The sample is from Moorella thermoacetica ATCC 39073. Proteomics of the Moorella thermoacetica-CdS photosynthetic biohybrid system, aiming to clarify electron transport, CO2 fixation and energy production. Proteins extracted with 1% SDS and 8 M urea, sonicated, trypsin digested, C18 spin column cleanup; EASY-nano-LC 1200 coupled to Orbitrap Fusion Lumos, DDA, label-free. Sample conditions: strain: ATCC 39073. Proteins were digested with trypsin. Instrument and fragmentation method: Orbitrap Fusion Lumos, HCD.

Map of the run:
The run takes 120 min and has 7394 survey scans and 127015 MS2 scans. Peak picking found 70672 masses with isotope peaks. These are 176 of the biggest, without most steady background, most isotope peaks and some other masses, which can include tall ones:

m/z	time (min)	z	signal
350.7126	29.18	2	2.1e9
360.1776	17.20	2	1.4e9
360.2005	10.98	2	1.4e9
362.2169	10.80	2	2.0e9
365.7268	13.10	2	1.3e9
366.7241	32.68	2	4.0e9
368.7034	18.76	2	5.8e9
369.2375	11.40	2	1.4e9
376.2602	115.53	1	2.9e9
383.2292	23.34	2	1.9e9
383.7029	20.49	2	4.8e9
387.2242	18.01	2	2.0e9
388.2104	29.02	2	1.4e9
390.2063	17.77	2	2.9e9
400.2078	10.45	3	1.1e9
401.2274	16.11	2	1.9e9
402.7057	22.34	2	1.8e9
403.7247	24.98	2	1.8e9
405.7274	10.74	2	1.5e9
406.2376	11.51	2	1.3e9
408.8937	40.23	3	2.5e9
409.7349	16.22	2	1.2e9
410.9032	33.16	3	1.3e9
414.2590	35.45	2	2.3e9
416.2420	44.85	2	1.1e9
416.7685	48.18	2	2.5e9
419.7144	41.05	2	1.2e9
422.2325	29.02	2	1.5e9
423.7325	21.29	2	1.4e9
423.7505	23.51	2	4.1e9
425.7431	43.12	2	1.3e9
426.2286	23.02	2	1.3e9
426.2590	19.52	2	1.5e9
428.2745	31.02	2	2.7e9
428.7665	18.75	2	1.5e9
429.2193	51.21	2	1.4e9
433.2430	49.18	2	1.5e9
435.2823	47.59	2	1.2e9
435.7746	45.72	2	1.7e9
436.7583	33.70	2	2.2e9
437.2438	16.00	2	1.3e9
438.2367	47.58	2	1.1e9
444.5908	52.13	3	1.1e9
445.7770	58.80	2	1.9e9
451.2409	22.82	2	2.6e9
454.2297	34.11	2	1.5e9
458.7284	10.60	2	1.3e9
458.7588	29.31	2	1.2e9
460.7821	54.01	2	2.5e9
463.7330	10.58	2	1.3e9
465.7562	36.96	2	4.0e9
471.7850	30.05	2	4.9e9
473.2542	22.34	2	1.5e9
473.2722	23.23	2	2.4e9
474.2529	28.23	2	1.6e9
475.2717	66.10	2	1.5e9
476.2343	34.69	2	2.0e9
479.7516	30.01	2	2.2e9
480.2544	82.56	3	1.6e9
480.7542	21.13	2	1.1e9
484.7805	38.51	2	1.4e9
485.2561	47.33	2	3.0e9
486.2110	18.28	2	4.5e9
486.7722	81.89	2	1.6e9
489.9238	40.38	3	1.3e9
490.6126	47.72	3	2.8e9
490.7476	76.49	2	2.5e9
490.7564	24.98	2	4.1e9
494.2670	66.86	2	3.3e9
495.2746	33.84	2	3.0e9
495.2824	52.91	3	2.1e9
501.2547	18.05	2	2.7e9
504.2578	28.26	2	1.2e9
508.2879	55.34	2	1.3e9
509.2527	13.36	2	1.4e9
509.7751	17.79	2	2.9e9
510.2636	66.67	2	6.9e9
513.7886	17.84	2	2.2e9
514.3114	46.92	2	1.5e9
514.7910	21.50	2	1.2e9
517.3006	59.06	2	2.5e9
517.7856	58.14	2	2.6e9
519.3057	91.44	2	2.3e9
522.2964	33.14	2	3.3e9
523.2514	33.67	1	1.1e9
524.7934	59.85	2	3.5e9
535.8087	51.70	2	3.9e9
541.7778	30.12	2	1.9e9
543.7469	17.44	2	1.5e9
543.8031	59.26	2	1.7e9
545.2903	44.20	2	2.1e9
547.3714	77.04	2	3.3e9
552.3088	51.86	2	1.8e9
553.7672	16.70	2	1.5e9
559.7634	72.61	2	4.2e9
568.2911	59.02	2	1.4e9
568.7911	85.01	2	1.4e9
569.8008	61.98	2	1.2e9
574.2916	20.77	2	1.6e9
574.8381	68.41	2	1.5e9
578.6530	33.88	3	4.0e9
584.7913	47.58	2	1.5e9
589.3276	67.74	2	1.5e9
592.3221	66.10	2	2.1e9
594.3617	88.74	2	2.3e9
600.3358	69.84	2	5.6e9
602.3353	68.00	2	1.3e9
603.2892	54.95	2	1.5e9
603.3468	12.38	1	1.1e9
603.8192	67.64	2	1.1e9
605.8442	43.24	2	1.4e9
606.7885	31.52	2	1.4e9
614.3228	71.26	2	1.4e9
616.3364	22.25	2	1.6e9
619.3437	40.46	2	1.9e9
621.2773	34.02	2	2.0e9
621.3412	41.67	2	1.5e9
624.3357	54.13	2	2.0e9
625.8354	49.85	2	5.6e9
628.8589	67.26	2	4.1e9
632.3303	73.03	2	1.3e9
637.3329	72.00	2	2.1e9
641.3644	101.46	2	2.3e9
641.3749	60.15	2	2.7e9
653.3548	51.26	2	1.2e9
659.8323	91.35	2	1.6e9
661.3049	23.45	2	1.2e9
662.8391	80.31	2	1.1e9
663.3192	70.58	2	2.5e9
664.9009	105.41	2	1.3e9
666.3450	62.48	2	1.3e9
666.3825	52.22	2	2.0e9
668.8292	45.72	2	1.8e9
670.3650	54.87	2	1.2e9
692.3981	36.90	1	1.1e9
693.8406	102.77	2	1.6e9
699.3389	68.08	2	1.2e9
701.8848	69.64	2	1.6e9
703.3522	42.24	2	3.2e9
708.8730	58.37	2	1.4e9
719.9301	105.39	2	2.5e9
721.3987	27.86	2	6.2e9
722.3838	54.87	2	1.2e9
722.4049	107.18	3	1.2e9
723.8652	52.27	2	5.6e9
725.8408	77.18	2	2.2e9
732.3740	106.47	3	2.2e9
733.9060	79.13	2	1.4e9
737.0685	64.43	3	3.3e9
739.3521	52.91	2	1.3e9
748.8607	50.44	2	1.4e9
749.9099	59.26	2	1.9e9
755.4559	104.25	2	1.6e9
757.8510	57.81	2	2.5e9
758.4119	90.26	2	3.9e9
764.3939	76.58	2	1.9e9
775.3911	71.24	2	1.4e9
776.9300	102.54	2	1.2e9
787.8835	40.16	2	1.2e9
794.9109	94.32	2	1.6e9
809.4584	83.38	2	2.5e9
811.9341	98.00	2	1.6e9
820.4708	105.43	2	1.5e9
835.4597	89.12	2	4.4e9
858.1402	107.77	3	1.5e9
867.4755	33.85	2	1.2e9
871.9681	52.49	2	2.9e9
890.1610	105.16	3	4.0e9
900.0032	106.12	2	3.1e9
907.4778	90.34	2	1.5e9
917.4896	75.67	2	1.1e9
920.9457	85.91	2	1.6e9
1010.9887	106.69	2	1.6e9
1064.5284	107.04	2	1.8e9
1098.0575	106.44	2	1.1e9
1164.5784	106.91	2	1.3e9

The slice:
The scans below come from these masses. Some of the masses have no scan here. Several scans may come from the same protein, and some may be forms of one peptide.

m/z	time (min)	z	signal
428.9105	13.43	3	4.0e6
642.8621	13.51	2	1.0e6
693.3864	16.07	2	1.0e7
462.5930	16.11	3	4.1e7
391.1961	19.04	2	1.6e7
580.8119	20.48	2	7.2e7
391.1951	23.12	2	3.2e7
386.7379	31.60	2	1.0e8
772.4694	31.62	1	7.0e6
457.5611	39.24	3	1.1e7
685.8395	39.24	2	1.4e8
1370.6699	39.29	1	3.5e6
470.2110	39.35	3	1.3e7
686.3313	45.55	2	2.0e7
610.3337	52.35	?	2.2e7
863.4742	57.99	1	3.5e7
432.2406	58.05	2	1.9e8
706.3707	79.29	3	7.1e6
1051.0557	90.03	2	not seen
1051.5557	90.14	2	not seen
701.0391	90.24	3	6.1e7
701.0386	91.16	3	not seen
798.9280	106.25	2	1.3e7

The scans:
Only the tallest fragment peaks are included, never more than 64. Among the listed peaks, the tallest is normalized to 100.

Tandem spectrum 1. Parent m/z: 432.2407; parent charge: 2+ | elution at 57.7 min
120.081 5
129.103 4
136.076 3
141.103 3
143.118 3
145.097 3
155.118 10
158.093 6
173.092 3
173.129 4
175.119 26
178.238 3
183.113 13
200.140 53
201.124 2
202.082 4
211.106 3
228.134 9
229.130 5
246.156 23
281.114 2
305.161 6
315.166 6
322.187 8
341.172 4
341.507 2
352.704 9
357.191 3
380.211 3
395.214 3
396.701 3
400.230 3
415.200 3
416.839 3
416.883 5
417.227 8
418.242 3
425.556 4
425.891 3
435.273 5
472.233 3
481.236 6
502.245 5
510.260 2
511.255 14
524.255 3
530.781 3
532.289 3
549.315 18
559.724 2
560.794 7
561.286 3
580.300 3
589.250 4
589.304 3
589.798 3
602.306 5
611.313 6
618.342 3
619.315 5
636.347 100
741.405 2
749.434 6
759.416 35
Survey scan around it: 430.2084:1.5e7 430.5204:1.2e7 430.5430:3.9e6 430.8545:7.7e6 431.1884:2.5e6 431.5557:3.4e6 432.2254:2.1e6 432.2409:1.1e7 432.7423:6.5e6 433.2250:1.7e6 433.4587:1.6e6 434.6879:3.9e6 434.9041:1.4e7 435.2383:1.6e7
Identified fragments:
636.347	y5+
200.140	a2+
175.119	y1+
549.315	y4+
183.113	int LS-H2O
228.134	b2+
322.187	y2+
305.161	y2-NH3+
158.093	y1-NH3+
315.166	b3+
749.434	y6+
435.273	y3+
120.081	immonium F
619.315	y5-NH3+
173.129	int LS-CO
202.082	int SN
211.106	b2-NH3+
532.289	y4-NH3+
618.342	y5-H2O+
418.242	y3-NH3+
201.124	int LS
Proposed sequence: NLSNLFR
P(correct): 99%

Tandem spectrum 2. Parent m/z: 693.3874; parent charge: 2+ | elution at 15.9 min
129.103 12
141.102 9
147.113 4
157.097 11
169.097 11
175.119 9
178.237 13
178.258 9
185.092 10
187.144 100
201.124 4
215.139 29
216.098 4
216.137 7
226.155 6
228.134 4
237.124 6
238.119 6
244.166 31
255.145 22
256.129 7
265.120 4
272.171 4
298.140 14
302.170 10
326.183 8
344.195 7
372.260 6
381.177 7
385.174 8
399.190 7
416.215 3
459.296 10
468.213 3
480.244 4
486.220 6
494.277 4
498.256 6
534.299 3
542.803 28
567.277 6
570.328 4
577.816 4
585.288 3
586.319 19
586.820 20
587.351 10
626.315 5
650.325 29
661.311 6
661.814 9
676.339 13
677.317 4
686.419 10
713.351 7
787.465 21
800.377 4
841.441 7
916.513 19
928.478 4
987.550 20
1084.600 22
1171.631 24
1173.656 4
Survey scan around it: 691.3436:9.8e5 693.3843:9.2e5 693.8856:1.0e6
Identified fragments:
187.144	a2+
244.166	y2+
215.139	b2+
542.803	y10++
1171.631	y11+
1084.600	y10+
787.465	y7+
987.550	y9+
586.820	y11++ 13C
916.513	y8+
586.319	y11++
298.140	int PAE
129.103	y1-H2O+
169.097	int PA
157.097	int SP-CO
587.351	y5+
302.170	b3+
686.419	y6+
185.092	int SP
459.296	y4+
141.102	int PA-CO
385.174	int SPAE
326.183	int QSK-H2O
399.190	int PAET
256.129	int SPA
344.195	int QSK
226.155	y2-H2O+
498.256	int PAETV
372.260	y3+
238.119	int SPA-H2O
626.315	int PAETVQ
147.113	y1+
228.134	int VQ
201.124	int IS
570.328	y5-NH3+
216.098	int QS
494.277	y9++
416.215	int TVQS
Proposed sequence: TISPAETVQSKPK
P(correct): 99%

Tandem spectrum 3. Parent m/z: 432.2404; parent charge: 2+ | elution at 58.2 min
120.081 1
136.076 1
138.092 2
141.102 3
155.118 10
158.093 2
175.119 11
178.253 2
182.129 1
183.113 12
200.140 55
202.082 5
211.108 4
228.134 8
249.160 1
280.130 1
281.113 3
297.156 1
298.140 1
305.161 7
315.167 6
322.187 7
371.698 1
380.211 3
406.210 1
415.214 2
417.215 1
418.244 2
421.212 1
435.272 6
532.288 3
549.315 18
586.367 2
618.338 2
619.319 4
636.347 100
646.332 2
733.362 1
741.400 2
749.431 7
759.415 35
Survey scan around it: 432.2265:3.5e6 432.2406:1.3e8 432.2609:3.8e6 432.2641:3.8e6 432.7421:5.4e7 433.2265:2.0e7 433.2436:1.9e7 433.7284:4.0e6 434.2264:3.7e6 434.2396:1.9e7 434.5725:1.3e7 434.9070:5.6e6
Same precursor as scan 1 and at about the same time. Recurring here: that scan's b2+, b3+, y1+, y2+, y3+, y4+, y5+ and y6+.
Identified fragments:
636.347	y5+
200.140	a2+
549.315	y4+
175.119	y1+
228.134	b2+
322.187	y2+
749.431	y6+
305.161	y2-NH3+
315.167	b3+
435.272	y3+
202.082	int SN
619.319	y5-NH3+
211.108	b2-NH3+
532.288	y4-NH3+
618.338	y5-H2O+
418.244	y3-NH3+
158.093	y1-NH3+
297.156	b3-H2O+
120.081	immonium F
298.140	b3-NH3+
Proposed sequence: NLSNLFR
P(correct): 99%

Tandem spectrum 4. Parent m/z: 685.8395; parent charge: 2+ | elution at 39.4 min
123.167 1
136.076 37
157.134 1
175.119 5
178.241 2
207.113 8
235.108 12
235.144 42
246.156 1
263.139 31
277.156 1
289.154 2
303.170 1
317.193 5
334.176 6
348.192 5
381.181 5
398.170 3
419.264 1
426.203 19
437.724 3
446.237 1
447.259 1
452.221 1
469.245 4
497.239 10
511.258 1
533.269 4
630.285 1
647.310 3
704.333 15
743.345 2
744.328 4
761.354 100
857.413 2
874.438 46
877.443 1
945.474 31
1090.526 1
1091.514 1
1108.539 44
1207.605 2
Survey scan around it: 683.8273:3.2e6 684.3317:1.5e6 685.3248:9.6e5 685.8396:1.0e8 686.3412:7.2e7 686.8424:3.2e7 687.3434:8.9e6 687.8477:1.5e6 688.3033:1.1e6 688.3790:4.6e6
Identified fragments:
761.354	y8+
874.438	y9+
1108.539	y11+
235.144	a2+
136.076	immonium Y
945.474	y10+
263.139	b2+
426.203	b3+
704.333	y7+
235.108	int YA
497.239	b4+
207.113	int YA-CO
334.176	int VYA
317.193	y3+
175.119	y1+
381.181	y8++
348.192	int YAI
744.328	y8-NH3+
533.269	y5+
469.245	a4+
647.310	y6+
437.724	y9++
1207.605	y12+
857.413	y9-NH3+
743.345	y8-H2O+
246.156	y2+
1091.514	y11-NH3+
446.237	y4+
630.285	y6-NH3+
447.259	int VYAI
1090.526	y11-H2O+
Proposed sequence: YVYAIGGNSEAAR
P(correct): 99%

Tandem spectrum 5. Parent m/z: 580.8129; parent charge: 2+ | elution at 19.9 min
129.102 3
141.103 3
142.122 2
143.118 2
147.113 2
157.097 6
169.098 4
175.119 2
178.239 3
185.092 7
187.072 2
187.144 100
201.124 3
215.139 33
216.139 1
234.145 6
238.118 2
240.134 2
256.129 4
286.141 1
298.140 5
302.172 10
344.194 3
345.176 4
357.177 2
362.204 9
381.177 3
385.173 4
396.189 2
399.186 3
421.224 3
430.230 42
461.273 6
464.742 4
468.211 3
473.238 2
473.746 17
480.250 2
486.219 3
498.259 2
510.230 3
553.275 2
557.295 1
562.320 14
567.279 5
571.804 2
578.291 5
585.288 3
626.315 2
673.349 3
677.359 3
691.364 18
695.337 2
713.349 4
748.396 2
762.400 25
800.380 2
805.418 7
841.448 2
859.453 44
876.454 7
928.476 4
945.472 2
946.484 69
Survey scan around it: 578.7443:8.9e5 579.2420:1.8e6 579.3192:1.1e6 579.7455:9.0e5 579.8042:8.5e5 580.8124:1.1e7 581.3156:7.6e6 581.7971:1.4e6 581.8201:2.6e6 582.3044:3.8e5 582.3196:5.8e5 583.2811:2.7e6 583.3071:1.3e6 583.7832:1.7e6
Relative to scan 2, this peptide measures about 225.15 Da lighter. Recurring here: scan 2's b2+, b3+ and y1+. Shifted by that mass: that scan's y4+ to 234.145 (y2+ here), y5+ to 362.204 (y3+ here), y6+ to 461.273 (y4+ here), y7+ to 562.320 (y5+ here), y8+ to 691.364 (y6+ here).
Identified fragments:
187.144	a2+
946.484	y9+
859.453	y8+
430.230	y8++
215.139	b2+
762.400	y7+
691.364	y6+
473.746	y9++
562.320	y5+
302.172	b3+
362.204	y3+
185.092	int SP
461.273	y4+
157.097	int SP-CO
234.145	y2+
298.140	int PAE
464.742	y9-H2O++
928.476	y9-H2O+
256.129	int SPA
169.098	int PA
385.173	int SPAE
345.176	y3-NH3+
344.194	y3-H2O+
129.102	y1-H2O+
141.103	int PA-CO
673.349	y6-H2O+
399.186	int PAET
201.124	int IS
421.224	y8-H2O++
626.315	int PAETVQ
147.113	y1+
841.448	y8-H2O+
498.259	int PAETV
238.118	int SPA-H2O
571.804	p-H2O++
Proposed sequence: TISPAETVQSK
P(correct): 99%

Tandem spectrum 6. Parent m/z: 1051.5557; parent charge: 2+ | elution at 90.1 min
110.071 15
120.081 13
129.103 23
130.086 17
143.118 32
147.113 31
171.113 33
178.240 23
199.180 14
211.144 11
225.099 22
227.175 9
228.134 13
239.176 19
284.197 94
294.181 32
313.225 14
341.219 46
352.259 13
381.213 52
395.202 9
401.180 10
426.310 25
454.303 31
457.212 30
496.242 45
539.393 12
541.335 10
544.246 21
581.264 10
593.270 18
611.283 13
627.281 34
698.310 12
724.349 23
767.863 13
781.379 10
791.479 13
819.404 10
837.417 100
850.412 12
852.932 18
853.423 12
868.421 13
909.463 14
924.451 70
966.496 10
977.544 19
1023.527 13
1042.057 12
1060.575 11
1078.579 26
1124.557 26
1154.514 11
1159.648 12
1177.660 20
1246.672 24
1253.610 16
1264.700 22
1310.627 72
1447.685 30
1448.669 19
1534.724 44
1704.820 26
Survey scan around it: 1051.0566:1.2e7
Identified fragments:
837.417	y7+
284.197	b3+
1310.627	y12+
924.451	y8+
381.213	y3+
496.242	y4+
1534.724	y14+
627.281	y5+
171.113	b2+
143.118	a2+
294.181	y2+
454.303	b5+
147.113	y1+
1447.685	y13+
457.212	int PLMD
1704.820	y16+
1078.579	b11+
1124.557	y10+
426.310	a5+
1246.672	b13-H2O+
724.349	y13++
129.103	y1-H2O+
225.099	int SH
1264.700	b13+
544.246	int PLMDS
1177.660	b12+
977.544	b10+
130.086	y1-NH3+
1253.610	y11+
110.071	immonium H
199.180	int IL-CO
909.463	y17++
120.081	immonium F
791.479	b8+
767.863	y14++
1023.527	y9+
1042.057	p-H2O++
1159.648	b12-H2O+
1060.575	b11-H2O+
211.144	int PL
819.404	y7-H2O+
227.175	int IL
395.202	int GISH
Proposed sequence: GILIGISHGETVSPLMDSFK isolated at M+1
P(correct): 99%

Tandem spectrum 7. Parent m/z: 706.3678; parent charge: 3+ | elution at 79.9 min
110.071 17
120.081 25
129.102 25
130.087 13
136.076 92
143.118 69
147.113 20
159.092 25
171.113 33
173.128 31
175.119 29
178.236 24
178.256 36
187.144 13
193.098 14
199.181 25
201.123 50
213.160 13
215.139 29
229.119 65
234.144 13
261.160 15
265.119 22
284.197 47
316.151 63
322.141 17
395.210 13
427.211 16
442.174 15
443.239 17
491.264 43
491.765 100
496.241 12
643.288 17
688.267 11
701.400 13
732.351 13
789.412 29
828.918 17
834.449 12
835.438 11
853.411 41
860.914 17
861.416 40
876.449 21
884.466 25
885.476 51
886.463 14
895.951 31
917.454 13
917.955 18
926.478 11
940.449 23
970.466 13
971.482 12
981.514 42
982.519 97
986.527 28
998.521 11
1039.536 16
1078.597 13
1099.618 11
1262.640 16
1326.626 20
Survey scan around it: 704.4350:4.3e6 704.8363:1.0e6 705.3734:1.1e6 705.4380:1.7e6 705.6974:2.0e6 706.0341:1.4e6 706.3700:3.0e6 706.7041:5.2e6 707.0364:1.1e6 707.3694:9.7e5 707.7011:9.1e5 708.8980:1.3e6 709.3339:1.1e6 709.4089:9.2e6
Identified fragments:
143.118	a2+
284.197	b3+
853.411	y7+
171.113	b2+
789.412	y7-CH4SO+
129.102	y1-H2O+
120.081	immonium F
940.449	y8+
876.449	y8-CH4SO+
147.113	y1+
1326.626	y12+
917.955	y17++ 13C
322.141	y5++
860.914	y16++
110.071	immonium H
828.918	y16-CH4SO++
427.211	y7++
732.351	y13++
917.454	y17++
395.210	y7-CH4SO++
130.087	y1-NH3+
1078.597	b11+
496.241	y4+
Proposed sequence: GILIGISHGETVSPLM[+15.9949]DSFK
P(correct): 99%

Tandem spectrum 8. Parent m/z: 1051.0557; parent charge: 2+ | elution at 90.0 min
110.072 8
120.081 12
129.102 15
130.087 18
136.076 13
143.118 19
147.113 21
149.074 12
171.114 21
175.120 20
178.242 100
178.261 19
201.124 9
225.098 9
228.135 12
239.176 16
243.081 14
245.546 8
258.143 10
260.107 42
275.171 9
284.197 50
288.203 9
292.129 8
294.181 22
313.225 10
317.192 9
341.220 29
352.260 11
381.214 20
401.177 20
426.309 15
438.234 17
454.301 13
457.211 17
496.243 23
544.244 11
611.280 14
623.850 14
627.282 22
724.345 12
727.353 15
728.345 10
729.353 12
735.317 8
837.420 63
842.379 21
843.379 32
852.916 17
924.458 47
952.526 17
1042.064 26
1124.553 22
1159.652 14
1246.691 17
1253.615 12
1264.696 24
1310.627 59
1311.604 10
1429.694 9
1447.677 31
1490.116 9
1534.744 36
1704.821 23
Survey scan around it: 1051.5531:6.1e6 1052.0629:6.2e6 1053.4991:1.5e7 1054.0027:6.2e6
Against scan 7, this peptide measures about 15.98 Da lighter. The peaks in common include that scan's b2+, b3+, y1+ and y4+. Shifted by that mass, divided by the ion's charge: scan 7's y7+ to 837.420, y8+ to 924.458, y12+ to 1310.627, y13++ to 724.345, y16++ to 852.916.
Identified fragments:
837.420	y7+
1310.627	y12+
284.197	b3+
924.458	y8+
1534.744	y14+
1447.677	y13+
1042.064	p-H2O++
1264.696	b13+
1704.821	y16+
496.243	y4+
1124.553	y10+
294.181	y2+
627.282	y5+
171.114	b2+
147.113	y1+
381.214	y3+
143.118	a2+
130.087	y1-NH3+
852.916	y16++
1246.691	b13-H2O+
457.211	int PLMD
129.102	y1-H2O+
426.309	a5+
623.850	b13-H2O++
1159.652	b12-H2O+
454.301	b5+
120.081	immonium F
724.345	y13++
1253.615	y11+
544.244	int PLMDS
258.143	int GIS
1429.694	y13-H2O+
201.124	int IS
225.098	int SH
110.072	immonium H
Proposed sequence: GILIGISHGETVSPLMDSFK
P(correct): 99%

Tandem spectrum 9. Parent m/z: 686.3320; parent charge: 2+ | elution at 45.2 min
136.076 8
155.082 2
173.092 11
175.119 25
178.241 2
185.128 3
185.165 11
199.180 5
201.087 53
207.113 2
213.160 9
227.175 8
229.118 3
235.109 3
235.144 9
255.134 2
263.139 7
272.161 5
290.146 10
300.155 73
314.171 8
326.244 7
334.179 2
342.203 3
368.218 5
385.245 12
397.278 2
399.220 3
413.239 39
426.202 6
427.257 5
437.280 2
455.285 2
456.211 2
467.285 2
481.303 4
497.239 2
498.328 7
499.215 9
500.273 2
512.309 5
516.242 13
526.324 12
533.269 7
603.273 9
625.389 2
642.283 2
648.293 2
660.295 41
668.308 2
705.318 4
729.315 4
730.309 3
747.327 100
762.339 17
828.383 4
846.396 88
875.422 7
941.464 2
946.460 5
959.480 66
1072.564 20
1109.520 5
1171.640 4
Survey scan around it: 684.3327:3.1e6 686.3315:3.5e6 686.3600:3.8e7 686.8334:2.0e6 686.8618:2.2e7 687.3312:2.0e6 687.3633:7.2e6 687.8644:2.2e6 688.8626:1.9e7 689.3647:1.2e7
Compared with scan 4, this peptide measures about 0.98 Da heavier. Recurring here: that scan's b2+, b3+, b4+, y1+ and y5+. Moved by the same mass: that scan's y6+ to 648.293, y7+ to 705.318, y8+ to 762.339, y9+ to 875.422, y10+ to 946.460.
Identified fragments:
175.119	y1+
762.339	y8+
516.242	y5-NH3+
235.144	a2+
136.076	immonium Y
263.139	b2+
533.269	y5+
875.422	y9+
426.202	b3+
946.460	y10+
1109.520	y11+
705.318	y7+
648.293	y6+
497.239	b4+
Proposed sequence: YVYAIGGN[+0.9840]SEAAR
P(correct): 90%

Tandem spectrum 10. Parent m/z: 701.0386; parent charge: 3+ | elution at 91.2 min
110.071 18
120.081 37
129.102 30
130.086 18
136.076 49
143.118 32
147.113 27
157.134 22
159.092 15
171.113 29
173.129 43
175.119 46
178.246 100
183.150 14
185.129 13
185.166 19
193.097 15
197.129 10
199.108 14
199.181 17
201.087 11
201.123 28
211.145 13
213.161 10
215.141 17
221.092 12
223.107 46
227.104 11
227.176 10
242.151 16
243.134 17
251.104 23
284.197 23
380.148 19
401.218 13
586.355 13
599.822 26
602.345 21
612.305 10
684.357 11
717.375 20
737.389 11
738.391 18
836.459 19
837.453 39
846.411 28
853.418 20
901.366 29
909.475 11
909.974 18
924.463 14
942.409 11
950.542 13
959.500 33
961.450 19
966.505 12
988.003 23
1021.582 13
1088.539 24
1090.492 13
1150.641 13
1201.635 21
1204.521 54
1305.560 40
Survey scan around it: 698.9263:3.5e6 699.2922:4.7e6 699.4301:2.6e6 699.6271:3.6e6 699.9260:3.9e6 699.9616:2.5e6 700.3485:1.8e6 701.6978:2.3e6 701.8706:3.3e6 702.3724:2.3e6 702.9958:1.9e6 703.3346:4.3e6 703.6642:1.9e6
The same neutral mass as scan 8, at another charge. Recurring here: that scan's b2+, b3+, y1+ and y8+.
Identified fragments:
120.081	immonium F
143.118	a2+
129.102	y1-H2O+
171.113	b2+
147.113	y1+
284.197	b3+
130.086	y1-NH3+
909.974	y17++ 13C
110.071	immonium H
924.463	y8+
909.475	y17++
Proposed sequence: GILIGISHGETVSPLMDSFK
P(correct): 60%
Also possible: something else, 40%

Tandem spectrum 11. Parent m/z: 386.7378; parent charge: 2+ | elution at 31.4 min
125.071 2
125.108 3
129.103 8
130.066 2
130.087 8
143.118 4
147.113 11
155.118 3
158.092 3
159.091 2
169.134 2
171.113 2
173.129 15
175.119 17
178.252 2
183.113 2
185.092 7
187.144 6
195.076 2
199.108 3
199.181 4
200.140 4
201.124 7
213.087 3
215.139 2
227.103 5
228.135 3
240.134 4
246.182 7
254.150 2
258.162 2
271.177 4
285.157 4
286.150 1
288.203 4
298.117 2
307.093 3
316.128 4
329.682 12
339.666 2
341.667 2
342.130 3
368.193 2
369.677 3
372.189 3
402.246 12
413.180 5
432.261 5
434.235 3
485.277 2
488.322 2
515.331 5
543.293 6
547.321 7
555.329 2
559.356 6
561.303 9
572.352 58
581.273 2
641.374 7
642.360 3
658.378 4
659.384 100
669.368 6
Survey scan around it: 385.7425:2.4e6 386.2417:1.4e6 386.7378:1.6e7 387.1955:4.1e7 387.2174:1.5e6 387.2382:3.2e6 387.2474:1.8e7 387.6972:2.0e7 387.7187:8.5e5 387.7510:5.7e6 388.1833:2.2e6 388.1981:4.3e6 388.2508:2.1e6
Identified fragments:
659.384	y6+
572.352	y5+
175.119	y1+
173.129	a2+
402.246	y3+
201.124	b2+
641.374	y6-H2O+
515.331	y4+
143.118	int GI-CO
271.177	y2-NH3+
288.203	y2+
285.157	int GIN
240.134	b3-H2O+
200.140	int IN-CO
372.189	int SGIN
228.135	int IN
158.092	y1-NH3+
642.360	y6-NH3+
555.329	y5-NH3+
183.113	b2-H2O+
171.113	int GI
485.277	b5+
Proposed sequence: LSGINIR
P(correct): 99%

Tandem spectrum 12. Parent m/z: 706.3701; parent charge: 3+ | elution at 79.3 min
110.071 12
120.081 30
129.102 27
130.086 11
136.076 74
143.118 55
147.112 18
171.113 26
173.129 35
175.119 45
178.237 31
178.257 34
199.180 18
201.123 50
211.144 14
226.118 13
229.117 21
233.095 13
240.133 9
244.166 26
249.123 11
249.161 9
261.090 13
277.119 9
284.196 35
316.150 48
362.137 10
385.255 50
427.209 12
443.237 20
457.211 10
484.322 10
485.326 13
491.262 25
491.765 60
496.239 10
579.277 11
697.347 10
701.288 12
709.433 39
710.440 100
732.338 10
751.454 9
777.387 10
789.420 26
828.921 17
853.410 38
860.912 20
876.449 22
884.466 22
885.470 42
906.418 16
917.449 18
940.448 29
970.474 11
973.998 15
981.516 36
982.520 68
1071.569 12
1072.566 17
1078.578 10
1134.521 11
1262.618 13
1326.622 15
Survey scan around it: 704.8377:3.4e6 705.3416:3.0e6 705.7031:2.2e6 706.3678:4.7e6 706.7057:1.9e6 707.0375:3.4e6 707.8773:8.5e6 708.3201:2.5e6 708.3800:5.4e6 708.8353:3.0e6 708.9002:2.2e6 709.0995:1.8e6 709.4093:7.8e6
The same precursor as scan 7. Shared peaks include scan 7's y4+, y7+, y7++, y8+, y12+, y13++, y16++ and y17++.
Identified fragments:
143.118	a2+
853.410	y7+
284.196	b3+
120.081	immonium F
940.448	y8+
129.102	y1-H2O+
171.113	b2+
876.449	y8-CH4SO+
860.912	y16++
147.112	y1+
917.449	y17++
1326.622	y12+
973.998	y18++
1262.618	y12-CH4SO+
110.071	immonium H
427.209	y7++
579.277	y5-CH4SO+
130.086	y1-NH3+
1078.578	b11+
732.338	y13++
496.239	y4+
Proposed sequence: GILIGISHGETVSPLM[+15.9949]DSFK
P(correct): 99%

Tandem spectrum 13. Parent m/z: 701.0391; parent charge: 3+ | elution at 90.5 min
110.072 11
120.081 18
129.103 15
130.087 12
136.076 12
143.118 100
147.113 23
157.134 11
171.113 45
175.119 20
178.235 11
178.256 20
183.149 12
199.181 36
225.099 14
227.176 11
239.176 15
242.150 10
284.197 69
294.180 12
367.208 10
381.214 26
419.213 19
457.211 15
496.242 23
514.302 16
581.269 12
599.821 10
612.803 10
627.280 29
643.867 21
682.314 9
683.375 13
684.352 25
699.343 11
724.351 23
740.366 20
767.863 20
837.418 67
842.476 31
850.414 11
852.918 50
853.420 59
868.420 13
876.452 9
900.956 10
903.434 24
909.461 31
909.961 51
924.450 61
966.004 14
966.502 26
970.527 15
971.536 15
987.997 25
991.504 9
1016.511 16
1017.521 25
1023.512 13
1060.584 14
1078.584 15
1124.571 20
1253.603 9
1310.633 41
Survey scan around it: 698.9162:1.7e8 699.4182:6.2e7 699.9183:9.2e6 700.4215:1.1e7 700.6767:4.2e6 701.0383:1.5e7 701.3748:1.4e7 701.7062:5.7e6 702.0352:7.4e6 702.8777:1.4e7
The same neutral mass as scan 8, at another charge and at about the same time. Shared peaks include that scan's y5+, y7+, y8+, y10+, y11+, y12+, y13++ and y16++.
Identified fragments:
143.118	a2+
284.197	b3+
837.418	y7+
924.450	y8+
853.420	y16++ 13C
909.961	y17++ 13C
852.918	y16++
171.113	b2+
1310.633	y12+
199.181	int IL-CO
909.461	y17++
627.280	y5+
966.502	y18++ 13C
381.214	y3+
147.113	y1+
496.242	y4+
724.351	y13++
1124.571	y10+
767.863	y14++
740.366	y6+
419.213	y7++
120.081	immonium F
129.103	y1-H2O+
457.211	int PLMD
1078.584	b11+
966.004	y18++
1060.584	b11-H2O+
225.099	int SH
1023.512	y9+
294.180	y2+
130.087	y1-NH3+
110.072	immonium H
227.176	int IL
900.956	y17-NH3++
1253.603	y11+
Proposed sequence: GILIGISHGETVSPLMDSFK
P(correct): 99%
Looks chimeric with: REDQAVFGIIQGGTIPELR/3 at m/z 700.38, with y1+ 175.119, y4+ 514.302, b6+ 699.343, y8+ 842.476, b8+ 903.434, y9+ 970.527, b9+ 1016.511

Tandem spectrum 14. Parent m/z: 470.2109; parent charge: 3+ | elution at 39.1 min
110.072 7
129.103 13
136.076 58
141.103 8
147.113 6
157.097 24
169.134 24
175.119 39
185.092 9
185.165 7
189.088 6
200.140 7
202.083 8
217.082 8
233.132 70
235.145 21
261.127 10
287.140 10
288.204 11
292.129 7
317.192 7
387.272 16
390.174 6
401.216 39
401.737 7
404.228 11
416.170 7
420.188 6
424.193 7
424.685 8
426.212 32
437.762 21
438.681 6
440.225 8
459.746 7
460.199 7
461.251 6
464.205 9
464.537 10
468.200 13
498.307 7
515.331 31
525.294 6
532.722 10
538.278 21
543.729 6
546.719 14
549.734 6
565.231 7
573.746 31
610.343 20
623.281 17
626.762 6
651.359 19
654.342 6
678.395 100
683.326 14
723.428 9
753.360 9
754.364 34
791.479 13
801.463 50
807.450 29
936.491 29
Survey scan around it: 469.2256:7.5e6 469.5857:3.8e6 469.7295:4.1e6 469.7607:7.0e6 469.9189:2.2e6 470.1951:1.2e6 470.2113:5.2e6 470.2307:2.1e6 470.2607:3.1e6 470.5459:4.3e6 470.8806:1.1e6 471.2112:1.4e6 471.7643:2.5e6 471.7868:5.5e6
Identified fragments:
136.076	immonium Y
175.119	y1+
573.746	y11++
235.145	a2+
623.281	y12++
464.537	p-NH3+++
464.205	p-H2O+++
317.192	y3+
565.231	y11-NH3++
Proposed sequence: YVYAIGGNSEAAR plus a calcium ion in place of two protons (+37.947 Da), site not determined
P(correct): 30%
Also possible: something else, 70%

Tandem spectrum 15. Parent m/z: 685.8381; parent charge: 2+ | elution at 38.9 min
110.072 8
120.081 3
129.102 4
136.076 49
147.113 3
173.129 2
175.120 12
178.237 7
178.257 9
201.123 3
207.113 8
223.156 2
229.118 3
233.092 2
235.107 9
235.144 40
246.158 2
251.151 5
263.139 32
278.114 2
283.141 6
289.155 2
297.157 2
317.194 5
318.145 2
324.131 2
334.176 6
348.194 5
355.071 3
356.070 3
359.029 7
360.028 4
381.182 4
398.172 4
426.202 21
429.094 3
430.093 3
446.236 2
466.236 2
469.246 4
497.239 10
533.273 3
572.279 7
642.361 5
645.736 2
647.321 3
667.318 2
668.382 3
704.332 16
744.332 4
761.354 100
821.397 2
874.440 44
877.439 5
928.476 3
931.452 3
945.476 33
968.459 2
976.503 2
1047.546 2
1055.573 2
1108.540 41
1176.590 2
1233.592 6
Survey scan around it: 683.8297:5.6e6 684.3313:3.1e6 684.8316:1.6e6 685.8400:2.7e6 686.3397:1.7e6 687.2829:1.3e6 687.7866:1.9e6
Same precursor as scan 4 and at about the same time. Recurring here: that scan's y5+, y6+, y7+, y8+, y8++, y9+, y10+ and y11+.
Identified fragments:
761.354	y8+
136.076	immonium Y
874.440	y9+
1108.540	y11+
235.144	a2+
945.476	y10+
263.139	b2+
426.202	b3+
704.332	y7+
175.120	y1+
497.239	b4+
235.107	int YA
207.113	int YA-CO
334.176	int VYA
317.194	y3+
348.194	int YAI
744.332	y8-NH3+
469.246	a4+
381.182	y8++
533.273	y5+
647.321	y6+
446.236	y4+
246.158	y2+
Proposed sequence: YVYAIGGNSEAAR
P(correct): 99%

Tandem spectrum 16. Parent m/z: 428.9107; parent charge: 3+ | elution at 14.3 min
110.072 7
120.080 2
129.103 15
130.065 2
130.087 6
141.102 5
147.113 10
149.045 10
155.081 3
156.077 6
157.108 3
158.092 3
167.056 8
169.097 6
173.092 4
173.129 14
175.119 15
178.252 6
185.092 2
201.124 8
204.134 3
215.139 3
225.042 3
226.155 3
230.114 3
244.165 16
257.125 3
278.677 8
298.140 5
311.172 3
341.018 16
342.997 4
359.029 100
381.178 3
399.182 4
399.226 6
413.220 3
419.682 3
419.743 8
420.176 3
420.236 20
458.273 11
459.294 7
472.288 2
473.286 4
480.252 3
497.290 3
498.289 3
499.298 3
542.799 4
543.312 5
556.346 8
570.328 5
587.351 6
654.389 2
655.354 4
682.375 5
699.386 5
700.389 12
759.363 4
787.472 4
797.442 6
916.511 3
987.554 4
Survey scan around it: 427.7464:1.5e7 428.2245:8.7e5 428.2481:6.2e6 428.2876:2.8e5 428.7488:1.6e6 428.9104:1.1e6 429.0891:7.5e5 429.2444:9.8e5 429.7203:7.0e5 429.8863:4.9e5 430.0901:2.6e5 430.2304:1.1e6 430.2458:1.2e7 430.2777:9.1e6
Relative to scan 2, the neutral mass is about 101.05 Da lighter. The peaks in common include scan 2's y1+, y2+, y4+, y5+, y7+, y8+, y9+ and y10++. Moved by the same mass: scan 2's b3+ to 201.124 (b2+ here).
Identified fragments:
244.165	y2+
129.103	y1-H2O+
173.129	a2+
147.113	y1+
201.124	b2+
459.294	y4+
587.351	y5+
130.087	y1-NH3+
570.328	y5-NH3+
542.799	y10++
787.472	y7+
987.554	y9+
916.511	y8+
226.155	y2-H2O+
480.252	b5-H2O+
Proposed sequence: ISPAETVQSKPK
P(correct): 99%

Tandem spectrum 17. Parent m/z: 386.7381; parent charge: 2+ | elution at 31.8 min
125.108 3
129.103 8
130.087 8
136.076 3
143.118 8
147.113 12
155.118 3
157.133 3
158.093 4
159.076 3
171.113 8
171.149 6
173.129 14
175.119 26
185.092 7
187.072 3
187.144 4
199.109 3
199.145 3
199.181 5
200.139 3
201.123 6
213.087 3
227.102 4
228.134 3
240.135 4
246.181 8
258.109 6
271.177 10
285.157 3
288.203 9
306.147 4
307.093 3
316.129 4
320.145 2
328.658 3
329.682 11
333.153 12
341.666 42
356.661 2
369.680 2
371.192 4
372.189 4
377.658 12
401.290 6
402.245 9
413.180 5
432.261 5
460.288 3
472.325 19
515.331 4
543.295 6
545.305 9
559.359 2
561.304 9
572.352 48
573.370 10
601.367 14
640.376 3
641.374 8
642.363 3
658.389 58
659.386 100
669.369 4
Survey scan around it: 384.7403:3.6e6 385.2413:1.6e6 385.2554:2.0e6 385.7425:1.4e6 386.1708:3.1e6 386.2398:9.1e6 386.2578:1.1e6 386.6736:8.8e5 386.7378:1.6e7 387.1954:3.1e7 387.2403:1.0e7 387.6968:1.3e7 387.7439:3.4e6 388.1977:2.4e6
The same precursor as scan 11 and at about the same time. The peaks in common include scan 11's b2+, y1+, y2+, y3+, y4+, y5+ and y6+.
Identified fragments:
659.386	y6+
572.352	y5+
175.119	y1+
173.129	a2+
271.177	y2-NH3+
288.203	y2+
402.245	y3+
641.374	y6-H2O+
201.123	b2+
158.093	y1-NH3+
515.331	y4+
372.189	int SGIN
240.135	b3-H2O+
285.157	int GIN
642.363	y6-NH3+
Proposed sequence: LSGINIR
P(correct): 99%

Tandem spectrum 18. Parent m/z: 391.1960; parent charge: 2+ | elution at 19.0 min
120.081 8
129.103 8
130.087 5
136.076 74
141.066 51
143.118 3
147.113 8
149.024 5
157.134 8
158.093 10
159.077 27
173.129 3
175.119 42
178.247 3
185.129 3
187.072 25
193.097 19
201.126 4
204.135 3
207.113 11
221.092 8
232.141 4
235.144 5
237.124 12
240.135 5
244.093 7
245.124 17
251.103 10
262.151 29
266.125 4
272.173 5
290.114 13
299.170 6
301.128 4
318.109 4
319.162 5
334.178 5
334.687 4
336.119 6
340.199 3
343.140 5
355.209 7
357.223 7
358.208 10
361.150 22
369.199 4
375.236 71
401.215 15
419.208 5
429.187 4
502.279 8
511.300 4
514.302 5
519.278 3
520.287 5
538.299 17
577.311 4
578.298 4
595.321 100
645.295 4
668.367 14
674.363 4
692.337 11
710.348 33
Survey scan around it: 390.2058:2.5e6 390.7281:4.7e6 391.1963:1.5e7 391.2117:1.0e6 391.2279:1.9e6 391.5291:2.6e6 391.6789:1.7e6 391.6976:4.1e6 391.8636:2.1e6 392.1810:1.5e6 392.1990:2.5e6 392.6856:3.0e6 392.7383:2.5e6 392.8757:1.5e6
Identified fragments:
595.321	y5+
136.076	immonium Y
375.236	y3+
175.119	y1+
710.348	y6+
262.151	y2+
159.077	a2+
187.072	b2+
193.097	int GY-CO
245.124	y2-NH3+
538.299	y4+
692.337	y6-H2O+
358.208	y3-NH3+
158.093	y1-NH3+
221.092	int GY
357.223	y3-H2O+
244.093	b3+
336.119	int N[+0.9840]GY
334.178	int GYL
520.287	y4-H2O+
578.298	y5-NH3+
577.311	y5-H2O+
201.126	int LS
173.129	int LS-CO
Proposed sequence: AN[+0.9840]GYLSR
P(correct): 99%

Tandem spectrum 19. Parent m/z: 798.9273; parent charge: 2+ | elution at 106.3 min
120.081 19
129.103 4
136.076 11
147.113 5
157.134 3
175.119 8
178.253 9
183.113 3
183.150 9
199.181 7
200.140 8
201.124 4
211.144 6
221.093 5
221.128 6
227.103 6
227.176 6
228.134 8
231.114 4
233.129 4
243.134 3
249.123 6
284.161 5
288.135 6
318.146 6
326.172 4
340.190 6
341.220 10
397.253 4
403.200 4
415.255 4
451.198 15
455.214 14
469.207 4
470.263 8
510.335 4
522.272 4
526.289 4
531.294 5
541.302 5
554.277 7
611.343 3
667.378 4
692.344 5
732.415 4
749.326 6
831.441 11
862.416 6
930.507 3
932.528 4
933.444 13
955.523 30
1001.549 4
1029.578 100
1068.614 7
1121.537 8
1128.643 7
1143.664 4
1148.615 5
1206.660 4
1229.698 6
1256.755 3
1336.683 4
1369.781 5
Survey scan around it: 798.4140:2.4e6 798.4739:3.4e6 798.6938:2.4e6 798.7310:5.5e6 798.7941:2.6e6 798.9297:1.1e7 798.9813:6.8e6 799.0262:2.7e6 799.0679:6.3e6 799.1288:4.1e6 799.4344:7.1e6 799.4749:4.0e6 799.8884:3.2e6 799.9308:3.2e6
Identified fragments:
1029.578	y9+
120.081	immonium F
451.198	b4-H2O+
136.076	immonium Y
175.119	y1+
1128.643	y10+
1229.698	y11+
221.093	b2+
284.161	int VPS
932.528	y8+
469.207	b4+
732.415	y6+
611.343	int PSLALE
Proposed sequence: YGFTVPSLALEIMR
P(correct): 99%
Looks chimeric with: LITSLLPVLDNLER/2 at m/z 798.47, with b2+ 227.176, b4+ 415.255, y4+ 531.294, y8+ 955.523, y9+ 1068.614, y12+ 1369.781

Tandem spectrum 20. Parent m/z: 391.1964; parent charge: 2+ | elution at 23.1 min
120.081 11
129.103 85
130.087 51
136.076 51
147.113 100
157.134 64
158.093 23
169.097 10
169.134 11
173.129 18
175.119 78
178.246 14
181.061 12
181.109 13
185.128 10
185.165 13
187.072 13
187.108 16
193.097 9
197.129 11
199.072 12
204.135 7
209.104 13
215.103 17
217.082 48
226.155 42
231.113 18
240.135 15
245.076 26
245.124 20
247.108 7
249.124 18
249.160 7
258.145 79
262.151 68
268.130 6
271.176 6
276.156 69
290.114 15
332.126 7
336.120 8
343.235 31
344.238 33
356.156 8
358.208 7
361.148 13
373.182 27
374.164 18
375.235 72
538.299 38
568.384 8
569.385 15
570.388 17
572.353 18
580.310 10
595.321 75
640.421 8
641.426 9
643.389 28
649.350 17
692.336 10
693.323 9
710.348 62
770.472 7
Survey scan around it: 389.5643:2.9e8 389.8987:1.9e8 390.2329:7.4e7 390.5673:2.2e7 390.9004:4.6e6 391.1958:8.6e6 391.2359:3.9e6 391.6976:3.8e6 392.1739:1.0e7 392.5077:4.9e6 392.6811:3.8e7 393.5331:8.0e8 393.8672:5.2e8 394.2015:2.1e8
Same precursor as scan 18, but 4 min later. The peaks in common include that scan's b2+, y1+, y2+, y3+, y4+, y5+ and y6+.
Identified fragments:
175.119	y1+
595.321	y5+
375.235	y3+
262.151	y2+
710.348	y6+
136.076	immonium Y
538.299	y4+
158.093	y1-NH3+
245.124	y2-NH3+
187.072	b2+
692.336	y6-H2O+
693.323	y6-NH3+
336.120	int N[+0.9840]GY
358.208	y3-NH3+
Proposed sequence: AN[+0.9840]GYLSR
P(correct): 99%

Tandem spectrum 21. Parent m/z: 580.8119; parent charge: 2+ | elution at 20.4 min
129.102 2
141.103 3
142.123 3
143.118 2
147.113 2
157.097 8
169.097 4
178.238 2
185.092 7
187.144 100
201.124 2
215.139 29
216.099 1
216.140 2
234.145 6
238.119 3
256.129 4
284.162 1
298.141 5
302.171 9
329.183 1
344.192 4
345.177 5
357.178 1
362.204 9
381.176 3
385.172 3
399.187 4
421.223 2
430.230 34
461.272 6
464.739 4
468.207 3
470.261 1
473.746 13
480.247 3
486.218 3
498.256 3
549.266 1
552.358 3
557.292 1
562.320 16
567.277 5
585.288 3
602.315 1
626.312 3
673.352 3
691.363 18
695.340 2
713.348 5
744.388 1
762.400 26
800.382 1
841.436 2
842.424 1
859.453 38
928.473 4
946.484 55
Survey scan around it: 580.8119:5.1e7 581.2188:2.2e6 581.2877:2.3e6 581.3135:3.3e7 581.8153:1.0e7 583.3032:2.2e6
The same precursor as scan 5 and at about the same time. The peaks in common include scan 5's y4+, y5+, y6+, y7+, y8+, y8++, y9+ and y9++.
Identified fragments:
187.144	a2+
946.484	y9+
859.453	y8+
430.230	y8++
215.139	b2+
762.400	y7+
691.363	y6+
562.320	y5+
473.746	y9++
362.204	y3+
302.171	b3+
157.097	int SP-CO
185.092	int SP
461.272	y4+
234.145	y2+
345.177	y3-NH3+
298.141	int PAE
256.129	int SPA
928.473	y9-H2O+
464.739	y9-H2O++
169.097	int PA
344.192	y3-H2O+
399.187	int PAET
385.172	int SPAE
141.103	int PA-CO
626.312	int PAETVQ
498.256	int PAETV
238.119	int SPA-H2O
673.352	y6-H2O+
421.223	y8-H2O++
201.124	int IS
841.436	y8-H2O+
129.102	y1-H2O+
147.113	y1+
744.388	y7-H2O+
470.261	b5+
329.183	int TVQ
284.162	b3-H2O+
842.424	y8-NH3+
216.099	int QS
Proposed sequence: TISPAETVQSK
P(correct): 99%

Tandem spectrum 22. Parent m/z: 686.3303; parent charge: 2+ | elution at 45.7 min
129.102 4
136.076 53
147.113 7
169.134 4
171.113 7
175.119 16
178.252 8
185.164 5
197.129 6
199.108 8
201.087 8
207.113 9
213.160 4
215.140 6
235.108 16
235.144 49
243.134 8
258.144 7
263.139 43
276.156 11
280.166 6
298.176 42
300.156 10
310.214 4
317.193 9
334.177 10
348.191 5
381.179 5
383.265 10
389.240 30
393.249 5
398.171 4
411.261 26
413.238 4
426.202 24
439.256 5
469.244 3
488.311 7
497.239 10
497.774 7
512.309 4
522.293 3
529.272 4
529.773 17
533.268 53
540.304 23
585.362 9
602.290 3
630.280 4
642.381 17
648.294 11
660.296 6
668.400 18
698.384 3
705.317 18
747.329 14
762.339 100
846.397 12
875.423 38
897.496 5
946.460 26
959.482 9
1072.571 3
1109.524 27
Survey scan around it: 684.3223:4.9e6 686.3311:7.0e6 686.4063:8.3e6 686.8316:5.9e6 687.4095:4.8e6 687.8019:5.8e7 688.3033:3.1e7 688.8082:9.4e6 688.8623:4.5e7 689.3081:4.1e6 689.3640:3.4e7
The same precursor as scan 9 and at about the same time. Shared peaks include that scan's y1+, y5+, y6+, y7+, y8+, y9+, y10+ and y11+.
Identified fragments:
762.339	y8+
533.268	y5+
136.076	immonium Y
235.144	a2+
263.139	b2+
875.423	y9+
1109.524	y11+
946.460	y10+
426.202	b3+
705.317	y7+
235.108	int YA
175.119	y1+
648.294	y6+
334.177	int VYA
497.239	b4+
207.113	int YA-CO
317.193	y3+
201.087	int EA
171.113	int IG
348.191	int YAI
630.280	y6-H2O+
469.244	a4+
Proposed sequence: YVYAIGGN[+0.9840]SEAAR
P(correct): 99%

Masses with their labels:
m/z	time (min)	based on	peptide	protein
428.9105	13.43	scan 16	ISPAETVQSKPK	Xylose transport system permease protein XylH (Q2RGX3)
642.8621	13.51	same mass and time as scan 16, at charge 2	ISPAETVQSKPK	Xylose transport system permease protein XylH (Q2RGX3)
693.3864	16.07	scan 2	TISPAETVQSKPK	Xylose transport system permease protein XylH (Q2RGX3)
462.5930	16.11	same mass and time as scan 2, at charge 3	TISPAETVQSKPK	Xylose transport system permease protein XylH (Q2RGX3)
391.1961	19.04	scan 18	AN[+0.9840]GYLSR	Xylose transport system permease protein XylH (Q2RGX3)
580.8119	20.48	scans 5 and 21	TISPAETVQSK	Xylose transport system permease protein XylH (Q2RGX3)
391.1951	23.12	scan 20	AN[+0.9840]GYLSR	Xylose transport system permease protein XylH (Q2RGX3)
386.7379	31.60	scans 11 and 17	LSGINIR	Xylose transport system permease protein XylH (Q2RGX3)
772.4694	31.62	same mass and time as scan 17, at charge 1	LSGINIR	Xylose transport system permease protein XylH (Q2RGX3)
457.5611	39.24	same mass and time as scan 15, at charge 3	YVYAIGGNSEAAR	Xylose transport system permease protein XylH (Q2RGX3)
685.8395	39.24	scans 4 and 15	YVYAIGGNSEAAR	Xylose transport system permease protein XylH (Q2RGX3)
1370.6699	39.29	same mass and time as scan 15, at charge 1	YVYAIGGNSEAAR	Xylose transport system permease protein XylH (Q2RGX3)
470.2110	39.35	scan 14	YVYAIGGNSEAAR + a calcium ion in place of two protons (+37.947 Da) (site open) (only a guess)	Xylose transport system permease protein XylH (Q2RGX3), if the peptide is right
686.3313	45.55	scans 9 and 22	YVYAIGGN[+0.9840]SEAAR	Xylose transport system permease protein XylH (Q2RGX3)
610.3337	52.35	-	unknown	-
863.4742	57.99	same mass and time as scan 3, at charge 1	NLSNLFR	Xylose transport system permease protein XylH (Q2RGX3)
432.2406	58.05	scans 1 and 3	NLSNLFR	Xylose transport system permease protein XylH (Q2RGX3)
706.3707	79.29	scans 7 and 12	GILIGISHGETVSPLM[+15.9949]DSFK	Xylose transport system permease protein XylH (Q2RGX3)
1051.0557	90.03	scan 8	GILIGISHGETVSPLMDSFK	Xylose transport system permease protein XylH (Q2RGX3)
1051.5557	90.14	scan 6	GILIGISHGETVSPLMDSFK isolated at M+1	Xylose transport system permease protein XylH (Q2RGX3)
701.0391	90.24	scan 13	GILIGISHGETVSPLMDSFK	Xylose transport system permease protein XylH (Q2RGX3)
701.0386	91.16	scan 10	GILIGISHGETVSPLMDSFK (uncertain)	Xylose transport system permease protein XylH (Q2RGX3), if the peptide is right
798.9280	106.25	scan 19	YGFTVPSLALEIMR	Xylose transport system permease protein XylH (Q2RGX3)

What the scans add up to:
- Scans 1, 2, 3, 4, 5, 6, 7, 8, 9, 11, 12, 13, 15, 16, 17, 18, 19, 20, 21 and 22: 9 peptides of Xylose transport system permease protein XylH (Moth_2020, Q2RGX3). These scans cover residues 7-26, 58-64, 153-172, 209-222 and 269-288 of its 397 residues. Scans 10 and 14 may belong here too.